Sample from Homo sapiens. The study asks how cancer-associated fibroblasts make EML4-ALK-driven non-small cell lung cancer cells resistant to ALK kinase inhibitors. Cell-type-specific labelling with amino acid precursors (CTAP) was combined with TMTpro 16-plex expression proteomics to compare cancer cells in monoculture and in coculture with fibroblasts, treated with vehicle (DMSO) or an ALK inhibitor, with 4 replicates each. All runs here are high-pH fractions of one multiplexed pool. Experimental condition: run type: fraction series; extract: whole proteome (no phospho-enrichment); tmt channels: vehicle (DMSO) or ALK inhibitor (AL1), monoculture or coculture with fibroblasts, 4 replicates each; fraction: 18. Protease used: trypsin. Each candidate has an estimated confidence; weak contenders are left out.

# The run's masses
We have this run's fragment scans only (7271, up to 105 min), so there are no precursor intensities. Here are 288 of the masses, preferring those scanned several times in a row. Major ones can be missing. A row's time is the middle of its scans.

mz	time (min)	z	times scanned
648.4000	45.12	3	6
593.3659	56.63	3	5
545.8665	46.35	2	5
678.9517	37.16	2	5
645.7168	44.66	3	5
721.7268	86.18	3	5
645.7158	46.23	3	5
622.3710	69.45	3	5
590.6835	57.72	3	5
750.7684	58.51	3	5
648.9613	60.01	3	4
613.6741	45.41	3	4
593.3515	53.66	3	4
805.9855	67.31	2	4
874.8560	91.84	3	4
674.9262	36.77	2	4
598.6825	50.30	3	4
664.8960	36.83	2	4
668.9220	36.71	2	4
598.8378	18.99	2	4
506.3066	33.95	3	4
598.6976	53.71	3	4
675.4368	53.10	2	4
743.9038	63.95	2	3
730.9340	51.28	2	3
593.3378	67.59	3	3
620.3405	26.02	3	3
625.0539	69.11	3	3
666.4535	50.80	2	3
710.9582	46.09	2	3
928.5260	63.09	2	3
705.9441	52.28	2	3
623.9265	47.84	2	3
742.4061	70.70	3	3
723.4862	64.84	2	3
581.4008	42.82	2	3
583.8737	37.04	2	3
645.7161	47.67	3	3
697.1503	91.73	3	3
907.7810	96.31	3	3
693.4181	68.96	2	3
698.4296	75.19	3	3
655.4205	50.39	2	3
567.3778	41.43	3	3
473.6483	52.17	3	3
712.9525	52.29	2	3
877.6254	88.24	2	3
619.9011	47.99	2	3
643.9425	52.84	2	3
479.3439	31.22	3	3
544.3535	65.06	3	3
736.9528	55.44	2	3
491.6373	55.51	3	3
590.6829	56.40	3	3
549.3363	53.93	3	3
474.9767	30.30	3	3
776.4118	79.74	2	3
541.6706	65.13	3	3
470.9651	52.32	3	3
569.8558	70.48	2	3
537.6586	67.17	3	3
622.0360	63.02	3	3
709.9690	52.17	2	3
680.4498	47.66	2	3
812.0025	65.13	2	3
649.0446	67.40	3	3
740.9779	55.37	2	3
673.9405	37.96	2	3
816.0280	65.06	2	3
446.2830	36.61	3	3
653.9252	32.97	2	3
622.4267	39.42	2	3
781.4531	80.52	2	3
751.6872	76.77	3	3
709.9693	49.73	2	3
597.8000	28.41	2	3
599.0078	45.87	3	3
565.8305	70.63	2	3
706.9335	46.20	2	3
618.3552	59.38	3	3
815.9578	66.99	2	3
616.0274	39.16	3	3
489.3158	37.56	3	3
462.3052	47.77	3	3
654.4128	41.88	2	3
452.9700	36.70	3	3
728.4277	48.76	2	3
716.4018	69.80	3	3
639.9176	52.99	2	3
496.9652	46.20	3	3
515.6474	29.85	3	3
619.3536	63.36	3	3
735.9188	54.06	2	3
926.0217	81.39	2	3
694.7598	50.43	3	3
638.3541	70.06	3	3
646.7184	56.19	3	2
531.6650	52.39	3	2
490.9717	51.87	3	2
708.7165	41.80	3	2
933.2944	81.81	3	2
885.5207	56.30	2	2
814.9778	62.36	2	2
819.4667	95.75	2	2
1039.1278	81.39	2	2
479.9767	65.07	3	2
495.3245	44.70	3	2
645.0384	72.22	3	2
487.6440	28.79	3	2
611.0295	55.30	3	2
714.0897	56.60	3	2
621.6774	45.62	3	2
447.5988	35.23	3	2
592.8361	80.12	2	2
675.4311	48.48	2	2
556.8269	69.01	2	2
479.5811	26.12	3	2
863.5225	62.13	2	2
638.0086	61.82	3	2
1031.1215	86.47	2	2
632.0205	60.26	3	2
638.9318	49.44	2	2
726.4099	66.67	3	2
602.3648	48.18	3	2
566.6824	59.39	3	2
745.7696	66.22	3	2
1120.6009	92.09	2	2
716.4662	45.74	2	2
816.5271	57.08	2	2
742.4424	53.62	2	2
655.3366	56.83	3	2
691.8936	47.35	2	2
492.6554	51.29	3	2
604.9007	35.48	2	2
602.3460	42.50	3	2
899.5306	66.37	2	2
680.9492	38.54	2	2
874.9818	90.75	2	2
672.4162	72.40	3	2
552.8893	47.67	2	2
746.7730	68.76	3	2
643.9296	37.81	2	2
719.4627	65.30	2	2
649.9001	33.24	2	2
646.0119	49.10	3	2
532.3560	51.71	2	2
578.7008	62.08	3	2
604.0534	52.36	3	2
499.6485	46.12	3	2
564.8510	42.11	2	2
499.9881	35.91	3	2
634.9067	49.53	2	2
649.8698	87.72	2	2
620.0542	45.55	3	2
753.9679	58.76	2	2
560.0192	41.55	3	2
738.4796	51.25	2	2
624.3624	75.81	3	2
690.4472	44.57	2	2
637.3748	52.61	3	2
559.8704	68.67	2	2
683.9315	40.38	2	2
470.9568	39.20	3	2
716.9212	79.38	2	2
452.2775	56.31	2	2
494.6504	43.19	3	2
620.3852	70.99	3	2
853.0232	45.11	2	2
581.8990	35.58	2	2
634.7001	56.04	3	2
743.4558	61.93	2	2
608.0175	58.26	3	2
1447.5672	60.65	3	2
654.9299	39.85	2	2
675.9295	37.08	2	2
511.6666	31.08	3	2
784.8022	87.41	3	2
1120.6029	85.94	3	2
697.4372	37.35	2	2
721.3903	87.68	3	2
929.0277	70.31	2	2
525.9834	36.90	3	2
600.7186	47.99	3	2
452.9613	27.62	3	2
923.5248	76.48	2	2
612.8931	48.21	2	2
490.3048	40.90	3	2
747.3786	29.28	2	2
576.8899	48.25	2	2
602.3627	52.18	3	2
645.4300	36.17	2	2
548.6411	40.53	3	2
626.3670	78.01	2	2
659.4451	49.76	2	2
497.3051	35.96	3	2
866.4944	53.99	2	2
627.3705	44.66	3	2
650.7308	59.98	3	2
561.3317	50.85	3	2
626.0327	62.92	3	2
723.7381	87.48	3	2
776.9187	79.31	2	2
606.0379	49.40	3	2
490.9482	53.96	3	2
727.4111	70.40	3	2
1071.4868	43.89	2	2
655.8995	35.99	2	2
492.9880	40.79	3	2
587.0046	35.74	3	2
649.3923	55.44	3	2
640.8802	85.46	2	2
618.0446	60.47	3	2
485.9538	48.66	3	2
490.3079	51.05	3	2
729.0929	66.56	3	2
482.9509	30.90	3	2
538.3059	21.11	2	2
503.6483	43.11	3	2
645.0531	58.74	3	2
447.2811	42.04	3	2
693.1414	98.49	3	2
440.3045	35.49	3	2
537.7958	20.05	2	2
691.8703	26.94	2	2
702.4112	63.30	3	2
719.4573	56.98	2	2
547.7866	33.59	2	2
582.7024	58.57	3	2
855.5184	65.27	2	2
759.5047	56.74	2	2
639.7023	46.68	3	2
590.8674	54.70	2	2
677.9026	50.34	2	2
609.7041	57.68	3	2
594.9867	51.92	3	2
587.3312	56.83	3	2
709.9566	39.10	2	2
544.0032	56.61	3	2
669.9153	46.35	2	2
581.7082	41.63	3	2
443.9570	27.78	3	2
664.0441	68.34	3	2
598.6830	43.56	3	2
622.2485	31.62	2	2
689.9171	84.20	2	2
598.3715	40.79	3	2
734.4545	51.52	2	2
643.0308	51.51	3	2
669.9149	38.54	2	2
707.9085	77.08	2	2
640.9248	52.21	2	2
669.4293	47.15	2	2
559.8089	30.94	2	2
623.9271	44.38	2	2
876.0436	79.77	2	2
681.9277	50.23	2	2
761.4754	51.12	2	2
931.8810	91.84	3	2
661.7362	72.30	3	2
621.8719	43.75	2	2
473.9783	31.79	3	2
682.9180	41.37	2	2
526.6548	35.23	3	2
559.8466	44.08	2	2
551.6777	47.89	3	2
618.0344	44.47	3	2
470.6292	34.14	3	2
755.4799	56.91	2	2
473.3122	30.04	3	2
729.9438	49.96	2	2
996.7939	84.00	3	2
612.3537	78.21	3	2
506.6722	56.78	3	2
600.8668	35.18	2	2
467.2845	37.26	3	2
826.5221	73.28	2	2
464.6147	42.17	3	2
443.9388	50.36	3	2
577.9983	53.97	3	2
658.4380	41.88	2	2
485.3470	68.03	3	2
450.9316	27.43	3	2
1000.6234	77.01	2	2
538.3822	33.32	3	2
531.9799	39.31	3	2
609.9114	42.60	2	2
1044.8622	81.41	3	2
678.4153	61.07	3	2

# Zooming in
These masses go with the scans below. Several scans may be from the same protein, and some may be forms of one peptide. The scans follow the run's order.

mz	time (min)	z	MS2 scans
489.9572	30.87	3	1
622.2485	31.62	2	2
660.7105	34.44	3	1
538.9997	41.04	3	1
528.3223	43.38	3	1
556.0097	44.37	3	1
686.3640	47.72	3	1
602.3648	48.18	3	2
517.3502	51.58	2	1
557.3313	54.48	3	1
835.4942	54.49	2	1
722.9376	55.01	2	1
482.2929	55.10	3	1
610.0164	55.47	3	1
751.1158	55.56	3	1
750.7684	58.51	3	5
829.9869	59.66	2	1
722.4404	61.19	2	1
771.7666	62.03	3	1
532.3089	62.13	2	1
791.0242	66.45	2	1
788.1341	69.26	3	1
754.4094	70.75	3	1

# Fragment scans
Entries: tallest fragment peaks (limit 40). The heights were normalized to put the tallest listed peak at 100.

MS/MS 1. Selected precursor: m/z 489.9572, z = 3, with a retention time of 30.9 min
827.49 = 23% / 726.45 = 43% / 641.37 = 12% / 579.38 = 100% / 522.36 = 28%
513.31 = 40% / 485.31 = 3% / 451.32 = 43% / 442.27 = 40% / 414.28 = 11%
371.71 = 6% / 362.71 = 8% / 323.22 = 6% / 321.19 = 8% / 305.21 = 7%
Peptide: [TMTpro]-HAQTFGAK[TMTpro]
Estimated probability: 0.99
Assignments: intact tag 305.21, b3^2+ 321.19, b4-18^2+ 362.71, b4^2+ 371.71, a1 414.28, y1 451.32, a2 485.31, b2 513.31, y2 522.36, y3 579.38, b3 641.37, y4 726.45, y5 827.49

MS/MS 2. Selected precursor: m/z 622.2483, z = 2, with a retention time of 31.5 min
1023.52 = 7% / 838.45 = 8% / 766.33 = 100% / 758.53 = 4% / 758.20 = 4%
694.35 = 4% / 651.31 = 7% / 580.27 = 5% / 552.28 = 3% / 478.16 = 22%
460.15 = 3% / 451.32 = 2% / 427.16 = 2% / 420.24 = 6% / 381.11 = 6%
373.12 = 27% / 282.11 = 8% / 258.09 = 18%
Peptide: [TMTpro]-DC[Carbamidomethyl]ADPC[Carbamidomethyl]DS
Estimated probability: 0.99
Assignments: int(PC[Carbamidomethyl]) 258.09, int(DPC[Carbamidomethyl]) 373.12, y3 381.11, b1 420.24, y4-18 460.15, y4 478.16, a2 552.28, b2 580.27, b3 651.31, b4 766.33

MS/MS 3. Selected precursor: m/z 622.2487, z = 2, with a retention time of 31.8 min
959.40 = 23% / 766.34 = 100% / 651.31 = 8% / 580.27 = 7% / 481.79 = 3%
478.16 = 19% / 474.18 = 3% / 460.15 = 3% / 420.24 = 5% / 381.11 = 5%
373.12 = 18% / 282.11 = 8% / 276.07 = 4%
Same precursor as scan 2 and at about the same time. Shared peaks include that scan's b1, b2, b3, b4, y3 and y4.
Peptide: [TMTpro]-DC[Carbamidomethyl]ADPC[Carbamidomethyl]DS
Estimated probability: 0.99
Assignments: int(C[Carbamidomethyl]D) 276.07, int(DPC[Carbamidomethyl]) 373.12, y3 381.11, b1 420.24, y4-18 460.15, y4 478.16, b2 580.27, b3 651.31, b4 766.34

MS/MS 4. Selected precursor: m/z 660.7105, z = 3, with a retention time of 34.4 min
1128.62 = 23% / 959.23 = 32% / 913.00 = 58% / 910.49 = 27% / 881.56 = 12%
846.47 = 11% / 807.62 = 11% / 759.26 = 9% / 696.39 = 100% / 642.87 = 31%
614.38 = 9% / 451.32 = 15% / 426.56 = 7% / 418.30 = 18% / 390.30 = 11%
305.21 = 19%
Peptide: [TMTpro]-IYDREQTRYK[TMTpro]
Estimated probability: 0.99
Assignments: intact tag 305.21, a1 390.30, b1 418.30, y1 451.32, y2 614.38, y7^2+ 642.87, b3 696.39

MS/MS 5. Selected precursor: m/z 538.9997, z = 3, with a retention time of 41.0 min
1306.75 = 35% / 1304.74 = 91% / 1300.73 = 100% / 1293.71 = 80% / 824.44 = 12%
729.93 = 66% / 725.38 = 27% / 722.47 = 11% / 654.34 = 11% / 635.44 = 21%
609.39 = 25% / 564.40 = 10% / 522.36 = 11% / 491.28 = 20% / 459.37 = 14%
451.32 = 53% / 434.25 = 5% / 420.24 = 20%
Peptide: [TMTpro]-GEYAVRAIK[TMTpro]
Estimated probability: 0.99
Assignments: y1 451.32, b2 491.28, y2 564.40, y3 635.44, b3 654.34, b4 725.38, b5 824.44

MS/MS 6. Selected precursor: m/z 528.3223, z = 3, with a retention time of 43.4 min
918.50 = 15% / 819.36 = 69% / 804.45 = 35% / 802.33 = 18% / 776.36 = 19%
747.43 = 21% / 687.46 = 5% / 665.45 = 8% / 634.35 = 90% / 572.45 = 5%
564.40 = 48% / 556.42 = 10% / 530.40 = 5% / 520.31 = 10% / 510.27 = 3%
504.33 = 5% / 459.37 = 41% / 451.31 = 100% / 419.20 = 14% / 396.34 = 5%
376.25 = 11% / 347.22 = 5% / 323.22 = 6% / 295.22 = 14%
Peptide: [TMTpro]-ASGNLGNTLK[TMTpro]
Estimated probability: 0.90
Assignments: b1 376.25, y1 451.31, b3 520.31, y2 564.40, b4 634.35, y3 665.45, b5 747.43, b6 804.45, b7 918.50

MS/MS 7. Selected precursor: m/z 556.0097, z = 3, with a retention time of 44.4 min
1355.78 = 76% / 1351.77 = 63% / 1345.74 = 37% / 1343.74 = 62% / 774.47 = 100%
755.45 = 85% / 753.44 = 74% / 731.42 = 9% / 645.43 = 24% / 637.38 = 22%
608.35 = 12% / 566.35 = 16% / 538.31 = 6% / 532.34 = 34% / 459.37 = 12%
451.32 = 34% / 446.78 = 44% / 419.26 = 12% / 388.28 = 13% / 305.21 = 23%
Peptide: [TMTpro]-NLIEVRADK[TMTpro]
Estimated probability: 0.99
Assignments: intact tag 305.21, b1 419.26, y5^2+ 446.78, y1 451.32, b2 532.34, y2 566.35, b8^2+ 608.35, y3 637.38, b3 645.43, b4 774.47

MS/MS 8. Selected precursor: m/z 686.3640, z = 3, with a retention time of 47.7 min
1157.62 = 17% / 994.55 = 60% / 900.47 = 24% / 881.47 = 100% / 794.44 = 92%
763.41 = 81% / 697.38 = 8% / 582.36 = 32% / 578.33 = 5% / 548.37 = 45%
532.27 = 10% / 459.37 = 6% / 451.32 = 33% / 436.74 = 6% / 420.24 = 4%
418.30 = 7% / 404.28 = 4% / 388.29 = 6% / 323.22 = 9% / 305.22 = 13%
Peptide: [TMTpro]-IC[Carbamidomethyl]ANHYISPDMK[TMTpro]
Estimated probability: 0.99
Assignments: intact tag 305.22, b1 418.30, y1 451.32, b6^2+ 532.27, b2 578.33, y2 582.36, y3 697.38, b4 763.41, y4 794.44, y5 881.47, b5 900.47, y6 994.55, y7 1157.62

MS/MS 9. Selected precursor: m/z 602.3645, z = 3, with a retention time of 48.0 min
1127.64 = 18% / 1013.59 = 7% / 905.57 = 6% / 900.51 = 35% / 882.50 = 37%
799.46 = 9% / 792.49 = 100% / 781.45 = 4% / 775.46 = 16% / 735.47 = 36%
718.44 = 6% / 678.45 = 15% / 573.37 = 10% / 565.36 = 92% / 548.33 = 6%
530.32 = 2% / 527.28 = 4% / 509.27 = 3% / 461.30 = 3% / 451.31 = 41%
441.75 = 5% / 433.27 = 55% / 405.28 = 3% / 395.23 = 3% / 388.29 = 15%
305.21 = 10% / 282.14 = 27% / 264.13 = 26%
Peptide: [TMTpro]-QPAPTTIGGLNK[TMTpro]
Estimated probability: 0.99
Assignments: intact tag 305.21, a1 405.28, b1 433.27, y1 451.31, int(PTTIGG) 527.28, b2 530.32, y2-17 548.33, y2 565.36, a3 573.37, y3 678.45, y4-17 718.44, y4 735.47, y5-17 775.46, b5-18 781.45, y5 792.49, b5 799.46, b6-18 882.50, b6 900.51, y6 905.57, b7 1013.59, b9 1127.64

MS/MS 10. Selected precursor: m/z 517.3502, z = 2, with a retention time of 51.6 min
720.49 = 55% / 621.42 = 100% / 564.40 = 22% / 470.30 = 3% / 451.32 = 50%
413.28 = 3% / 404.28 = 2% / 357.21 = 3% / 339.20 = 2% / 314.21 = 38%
Peptide: SLIVGLK[TMTpro]
Estimated probability: 0.98
Assignments: b3 314.21, b4 413.28, y1 451.32, b5 470.30, y2 564.40, y3 621.42, y4 720.49

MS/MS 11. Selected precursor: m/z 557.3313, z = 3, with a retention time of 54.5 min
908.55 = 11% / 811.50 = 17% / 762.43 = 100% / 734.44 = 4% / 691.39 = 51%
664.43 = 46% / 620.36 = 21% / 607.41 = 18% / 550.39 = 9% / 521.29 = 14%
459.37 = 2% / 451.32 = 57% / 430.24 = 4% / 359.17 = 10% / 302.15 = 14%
Peptide: [TMTpro]-TDVAAPFGGVK[TMTpro]
Estimated probability: 0.99
Assignments: int(PFG) 302.15, y1 451.32, b2 521.29, y2 550.39, y3 607.41, b3 620.36, y4 664.43, b4 691.39, a5 734.44, b5 762.43, y5 811.50, y6 908.55

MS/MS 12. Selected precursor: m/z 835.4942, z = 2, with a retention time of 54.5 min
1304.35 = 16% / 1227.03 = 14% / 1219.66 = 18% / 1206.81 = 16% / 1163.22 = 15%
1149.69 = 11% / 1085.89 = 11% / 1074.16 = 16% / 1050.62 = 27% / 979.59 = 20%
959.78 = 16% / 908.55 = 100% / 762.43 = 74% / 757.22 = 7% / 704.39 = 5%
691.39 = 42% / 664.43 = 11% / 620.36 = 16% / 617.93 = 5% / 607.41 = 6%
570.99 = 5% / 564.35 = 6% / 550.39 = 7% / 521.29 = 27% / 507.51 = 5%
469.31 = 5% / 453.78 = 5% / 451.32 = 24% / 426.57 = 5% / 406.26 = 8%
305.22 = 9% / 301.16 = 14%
The same neutral mass as scan 11, in a different charge state and at about the same time. The peaks in common include that scan's b3, b4, b5, y1, y2, y3, y4 and y6.
Peptide: [TMTpro]-TDVAAPFGGVK[TMTpro]
Estimated probability: 0.99
Assignments: intact tag 305.22, b1 406.26, y1 451.32, b2 521.29, y2 550.39, y3 607.41, b3 620.36, y4 664.43, b4 691.39, b5 762.43, y6 908.55, y7 979.59, y8 1050.62, y9 1149.69, b10 1219.66

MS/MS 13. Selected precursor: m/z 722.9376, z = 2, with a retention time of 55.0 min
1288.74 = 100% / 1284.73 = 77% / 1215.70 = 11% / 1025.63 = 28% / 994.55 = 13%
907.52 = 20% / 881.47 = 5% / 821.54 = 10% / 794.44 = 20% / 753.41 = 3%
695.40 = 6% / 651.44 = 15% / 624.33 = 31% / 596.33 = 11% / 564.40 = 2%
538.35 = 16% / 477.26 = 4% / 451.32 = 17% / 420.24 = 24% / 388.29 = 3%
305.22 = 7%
Peptide: [TMTpro]-DGFVALSK[TMTpro]
Estimated probability: 0.99
Assignments: intact tag 305.22, b1 420.24, y1 451.32, b2 477.26, y2 538.35, a3 596.33, b3 624.33, y3 651.44, b5 794.44, y5 821.54, b6 907.52, b7 994.55, y7 1025.63

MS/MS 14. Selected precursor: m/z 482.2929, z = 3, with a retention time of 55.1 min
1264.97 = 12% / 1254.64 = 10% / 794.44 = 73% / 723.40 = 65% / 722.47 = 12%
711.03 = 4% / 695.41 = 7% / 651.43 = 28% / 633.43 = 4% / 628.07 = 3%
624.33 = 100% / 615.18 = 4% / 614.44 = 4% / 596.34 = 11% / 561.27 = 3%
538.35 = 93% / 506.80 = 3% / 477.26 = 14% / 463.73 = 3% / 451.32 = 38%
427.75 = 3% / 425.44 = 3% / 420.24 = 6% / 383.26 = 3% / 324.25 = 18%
Same neutral mass as scan 13, at another charge and at about the same time. Shared peaks include that scan's b1, b2, b3, b5, y1, y2 and y3.
Peptide: [TMTpro]-DGFVALSK[TMTpro]
Estimated probability: 0.99
Assignments: b1 420.24, y1 451.32, b2 477.26, y2 538.35, a3 596.34, b3 624.33, y3-18 633.43, y3 651.43, a4 695.41, y4 722.47, b4 723.40, b5 794.44

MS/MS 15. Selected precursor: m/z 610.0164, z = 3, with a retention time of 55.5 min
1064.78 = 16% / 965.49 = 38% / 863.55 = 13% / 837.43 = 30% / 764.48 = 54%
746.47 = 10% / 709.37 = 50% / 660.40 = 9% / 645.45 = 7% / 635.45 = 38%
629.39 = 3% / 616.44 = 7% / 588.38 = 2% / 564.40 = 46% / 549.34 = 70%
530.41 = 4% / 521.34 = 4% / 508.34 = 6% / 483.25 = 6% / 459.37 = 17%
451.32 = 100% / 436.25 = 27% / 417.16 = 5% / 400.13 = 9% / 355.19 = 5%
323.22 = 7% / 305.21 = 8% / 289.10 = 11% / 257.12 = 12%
Peptide: [TMTpro]-MIC[Carbamidomethyl]QQVEAIK[TMTpro]
Estimated probability: 0.99
Assignments: int(QQ) 257.12, int(C[Carbamidomethyl]Q) 289.10, intact tag 305.21, y1 451.32, a2 521.34, b2 549.34, y2 564.40, y3 635.45, b3 709.37, y4-18 746.47, y4 764.48, b4 837.43, y5 863.55, b5 965.49

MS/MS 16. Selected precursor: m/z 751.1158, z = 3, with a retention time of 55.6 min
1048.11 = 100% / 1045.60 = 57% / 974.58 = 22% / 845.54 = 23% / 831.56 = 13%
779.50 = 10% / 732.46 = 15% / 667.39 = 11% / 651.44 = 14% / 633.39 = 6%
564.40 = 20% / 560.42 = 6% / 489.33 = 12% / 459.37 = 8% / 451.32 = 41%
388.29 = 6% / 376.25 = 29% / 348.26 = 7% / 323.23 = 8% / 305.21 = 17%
Peptide: [TMTpro]-ALSGVLEQDRVQSLK[TMTpro]
Estimated probability: 0.99
Assignments: intact tag 305.21, a1 348.26, b1 376.25, y1 451.32, b2 489.33, y2 564.40, b4 633.39, y3 651.44, b5 732.46, y4 779.50, b6 845.54, b7 974.58

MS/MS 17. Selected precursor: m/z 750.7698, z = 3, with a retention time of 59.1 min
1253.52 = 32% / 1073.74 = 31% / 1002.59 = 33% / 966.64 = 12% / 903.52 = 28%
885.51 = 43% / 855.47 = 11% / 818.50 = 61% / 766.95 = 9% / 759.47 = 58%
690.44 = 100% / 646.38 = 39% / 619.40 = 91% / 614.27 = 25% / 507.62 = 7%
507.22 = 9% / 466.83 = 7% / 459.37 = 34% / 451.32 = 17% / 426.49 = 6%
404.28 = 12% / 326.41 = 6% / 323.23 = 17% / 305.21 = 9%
Peptide: no confident match

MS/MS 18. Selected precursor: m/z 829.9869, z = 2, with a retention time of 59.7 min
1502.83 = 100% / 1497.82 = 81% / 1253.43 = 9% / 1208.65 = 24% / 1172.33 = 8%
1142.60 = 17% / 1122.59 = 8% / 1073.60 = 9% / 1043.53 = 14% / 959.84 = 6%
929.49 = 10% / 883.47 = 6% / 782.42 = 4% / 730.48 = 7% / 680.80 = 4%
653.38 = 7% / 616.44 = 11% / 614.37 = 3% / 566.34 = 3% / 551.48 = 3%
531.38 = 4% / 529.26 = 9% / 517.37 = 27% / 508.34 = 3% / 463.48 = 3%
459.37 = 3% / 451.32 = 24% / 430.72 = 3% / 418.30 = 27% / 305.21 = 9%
Peptide: [TMTpro]-LVVNFESDK[TMTpro]
Estimated probability: 0.99
Assignments: intact tag 305.21, b1 418.30, y1 451.32, b2 517.37, y2 566.34, b3 616.44, y3 653.38, b4 730.48, y4 782.42, y5 929.49, y6 1043.53, y7 1142.60, b8 1208.65

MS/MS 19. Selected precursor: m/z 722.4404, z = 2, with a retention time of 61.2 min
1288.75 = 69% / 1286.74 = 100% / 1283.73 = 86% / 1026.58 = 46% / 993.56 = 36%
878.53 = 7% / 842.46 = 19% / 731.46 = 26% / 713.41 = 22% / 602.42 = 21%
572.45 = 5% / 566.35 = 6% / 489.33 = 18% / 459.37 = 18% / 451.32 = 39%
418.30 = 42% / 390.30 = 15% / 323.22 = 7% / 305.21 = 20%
Peptide: [TMTpro]-IALEFDK[TMTpro]
Estimated probability: 0.99
Assignments: intact tag 305.21, a1 390.30, b1 418.30, y1 451.32, b2 489.33, y2 566.35, b3 602.42, y3 713.41, b4 731.46, y4 842.46, b5 878.53, b6 993.56, y6 1026.58

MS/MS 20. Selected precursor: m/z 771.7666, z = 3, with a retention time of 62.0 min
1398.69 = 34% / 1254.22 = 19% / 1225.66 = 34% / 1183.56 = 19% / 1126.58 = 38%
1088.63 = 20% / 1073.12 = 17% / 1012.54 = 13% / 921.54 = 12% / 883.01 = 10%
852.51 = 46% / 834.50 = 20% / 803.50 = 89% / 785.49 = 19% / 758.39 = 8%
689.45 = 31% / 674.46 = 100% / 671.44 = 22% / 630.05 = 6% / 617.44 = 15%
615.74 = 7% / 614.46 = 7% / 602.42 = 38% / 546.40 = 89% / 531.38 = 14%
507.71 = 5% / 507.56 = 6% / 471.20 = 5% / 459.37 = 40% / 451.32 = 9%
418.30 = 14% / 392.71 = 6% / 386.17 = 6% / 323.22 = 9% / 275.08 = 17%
Peptide: unidentified

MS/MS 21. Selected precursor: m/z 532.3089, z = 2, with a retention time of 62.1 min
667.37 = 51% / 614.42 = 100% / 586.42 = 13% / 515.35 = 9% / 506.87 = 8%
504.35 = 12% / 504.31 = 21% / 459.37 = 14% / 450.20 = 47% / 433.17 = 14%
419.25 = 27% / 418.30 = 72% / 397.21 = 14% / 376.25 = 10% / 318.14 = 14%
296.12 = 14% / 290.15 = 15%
Peptide: [TMTpro]-LPVPGYN
Estimated probability: 0.90
Assignments: y2 296.12, int(PGY) 318.14, b1 418.30, y4-17 433.17, y4 450.20, b2 515.35, a3 586.42, b3 614.42

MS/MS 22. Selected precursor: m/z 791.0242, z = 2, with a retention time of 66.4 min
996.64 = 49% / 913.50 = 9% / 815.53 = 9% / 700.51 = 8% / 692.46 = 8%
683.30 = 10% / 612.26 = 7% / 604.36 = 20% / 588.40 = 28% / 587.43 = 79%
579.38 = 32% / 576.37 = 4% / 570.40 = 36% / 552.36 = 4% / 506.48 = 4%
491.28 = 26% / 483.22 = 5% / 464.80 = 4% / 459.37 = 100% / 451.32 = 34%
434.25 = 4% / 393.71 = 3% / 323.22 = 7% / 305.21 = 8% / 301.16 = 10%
Peptide: no peptide assigned

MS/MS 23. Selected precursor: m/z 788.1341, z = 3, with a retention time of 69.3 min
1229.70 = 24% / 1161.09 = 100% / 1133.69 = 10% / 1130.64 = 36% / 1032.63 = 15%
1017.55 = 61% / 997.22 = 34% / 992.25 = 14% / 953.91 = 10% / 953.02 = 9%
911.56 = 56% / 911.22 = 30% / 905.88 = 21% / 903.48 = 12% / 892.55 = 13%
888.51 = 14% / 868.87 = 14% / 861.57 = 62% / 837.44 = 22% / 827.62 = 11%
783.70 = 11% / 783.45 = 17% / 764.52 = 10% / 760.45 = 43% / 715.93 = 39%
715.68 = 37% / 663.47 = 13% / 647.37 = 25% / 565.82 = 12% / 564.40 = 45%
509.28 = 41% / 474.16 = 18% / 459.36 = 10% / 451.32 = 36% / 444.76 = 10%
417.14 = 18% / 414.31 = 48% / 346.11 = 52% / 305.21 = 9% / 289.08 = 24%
Peptide: [TMTpro]-VDQIQEIVTGNPTVIK[TMTpro]
Estimated probability: 0.99
Assignments: intact tag 305.21, y1 451.32, y2 564.40, b3 647.37, y3 663.47, b4 760.45, y4 764.52, y5 861.57, b5 888.51, b6 1017.55, y7 1032.63, b7 1130.64, y8 1133.69, b8 1229.70

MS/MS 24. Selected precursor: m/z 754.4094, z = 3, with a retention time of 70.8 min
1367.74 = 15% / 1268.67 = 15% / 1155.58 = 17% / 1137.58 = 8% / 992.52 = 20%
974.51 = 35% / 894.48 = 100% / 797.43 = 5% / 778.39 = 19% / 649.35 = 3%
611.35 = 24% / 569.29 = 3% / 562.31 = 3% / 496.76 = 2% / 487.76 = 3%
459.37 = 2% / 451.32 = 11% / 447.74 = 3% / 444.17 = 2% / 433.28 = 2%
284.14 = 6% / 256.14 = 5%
Peptide: [TMTpro]-QESEITYLVPWC[Carbamidomethyl]K[TMTpro]
Estimated probability: 0.99
Assignments: int(PW-28) 256.14, int(PW) 284.14, b1 433.28, int(PWC[Carbamidomethyl]) 444.17, y4^2+ 447.74, y1 451.32, b2 562.31, y2 611.35, b3 649.35, b4 778.39, y3 797.43, y4 894.48, b6-18 974.51, b6 992.52, b7-18 1137.58, b7 1155.58, b8 1268.67, b9 1367.74

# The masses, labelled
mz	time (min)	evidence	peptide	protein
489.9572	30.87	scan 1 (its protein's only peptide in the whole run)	[TMTpro]-HAQTFGAK[TMTpro]	SKIC2 (rests on one peptide)
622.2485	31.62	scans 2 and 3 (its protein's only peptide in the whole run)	[TMTpro]-DC[Carbamidomethyl]ADPC[Carbamidomethyl]DS	SLC52A2 (rests on one peptide)
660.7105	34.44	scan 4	[TMTpro]-IYDREQTRYK[TMTpro]	IQGAP1
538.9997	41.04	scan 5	[TMTpro]-GEYAVRAIK[TMTpro]	DDX1
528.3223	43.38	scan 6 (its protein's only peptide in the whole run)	[TMTpro]-ASGNLGNTLK[TMTpro]	GPSM1 (or a close relative) (rests on one peptide)
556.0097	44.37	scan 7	[TMTpro]-NLIEVRADK[TMTpro]	SQOR
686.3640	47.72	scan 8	[TMTpro]-IC[Carbamidomethyl]ANHYISPDMK[TMTpro]	RANBP2
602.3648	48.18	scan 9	[TMTpro]-QPAPTTIGGLNK[TMTpro]	MAP4
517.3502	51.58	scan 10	SLIVGLK[TMTpro]	TGM2
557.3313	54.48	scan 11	[TMTpro]-TDVAAPFGGVK[TMTpro]	ALDH1L2
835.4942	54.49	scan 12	[TMTpro]-TDVAAPFGGVK[TMTpro]	ALDH1L2
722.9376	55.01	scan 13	[TMTpro]-DGFVALSK[TMTpro]	DDX1
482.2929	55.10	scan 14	[TMTpro]-DGFVALSK[TMTpro]	DDX1
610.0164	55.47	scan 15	[TMTpro]-MIC[Carbamidomethyl]QQVEAIK[TMTpro]	RANBP2 (or a close relative)
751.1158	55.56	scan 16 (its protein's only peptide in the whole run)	[TMTpro]-ALSGVLEQDRVQSLK[TMTpro]	HBS1L (rests on one peptide)
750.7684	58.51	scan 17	not assigned	-
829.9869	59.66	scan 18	[TMTpro]-LVVNFESDK[TMTpro]	TGM2
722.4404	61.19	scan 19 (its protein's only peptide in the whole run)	[TMTpro]-IALEFDK[TMTpro]	LACTB (rests on one peptide)
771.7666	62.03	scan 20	not assigned	-
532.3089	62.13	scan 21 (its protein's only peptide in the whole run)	[TMTpro]-LPVPGYN	COX11 (rests on one peptide)
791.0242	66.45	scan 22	not assigned	-
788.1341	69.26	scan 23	[TMTpro]-VDQIQEIVTGNPTVIK[TMTpro]	IQGAP1
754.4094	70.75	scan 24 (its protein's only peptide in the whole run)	[TMTpro]-QESEITYLVPWC[Carbamidomethyl]K[TMTpro]	NIPSNAP3A (rests on one peptide)

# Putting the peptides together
- Scans 4 and 23: 2 peptides of Ras GTPase-activating-like protein IQGAP1 (IQGAP1, P46940). These scans cover residues 95-104 and 1038-1053 of its 1657 residues.
- Scans 5, 13 and 14: 2 peptides of ATP-dependent RNA helicase DDX1 (DDX1, Q92499). These scans cover residues 253-260 and 494-502 of its 740 residues.
- Scans 8 and 15: 2 peptides of E3 SUMO-protein ligase RanBP2 (RANBP2, P49792). These scans cover residues 813-822 and 1242-1253 of its 3224 residues. 1 of the peptides could also come from a close relative.
- Scans 10 and 18: 2 peptides of Protein-glutamine gamma-glutamyltransferase 2 (TGM2, P21980). These scans cover residues 419-425 and 664-672 of its 687 residues.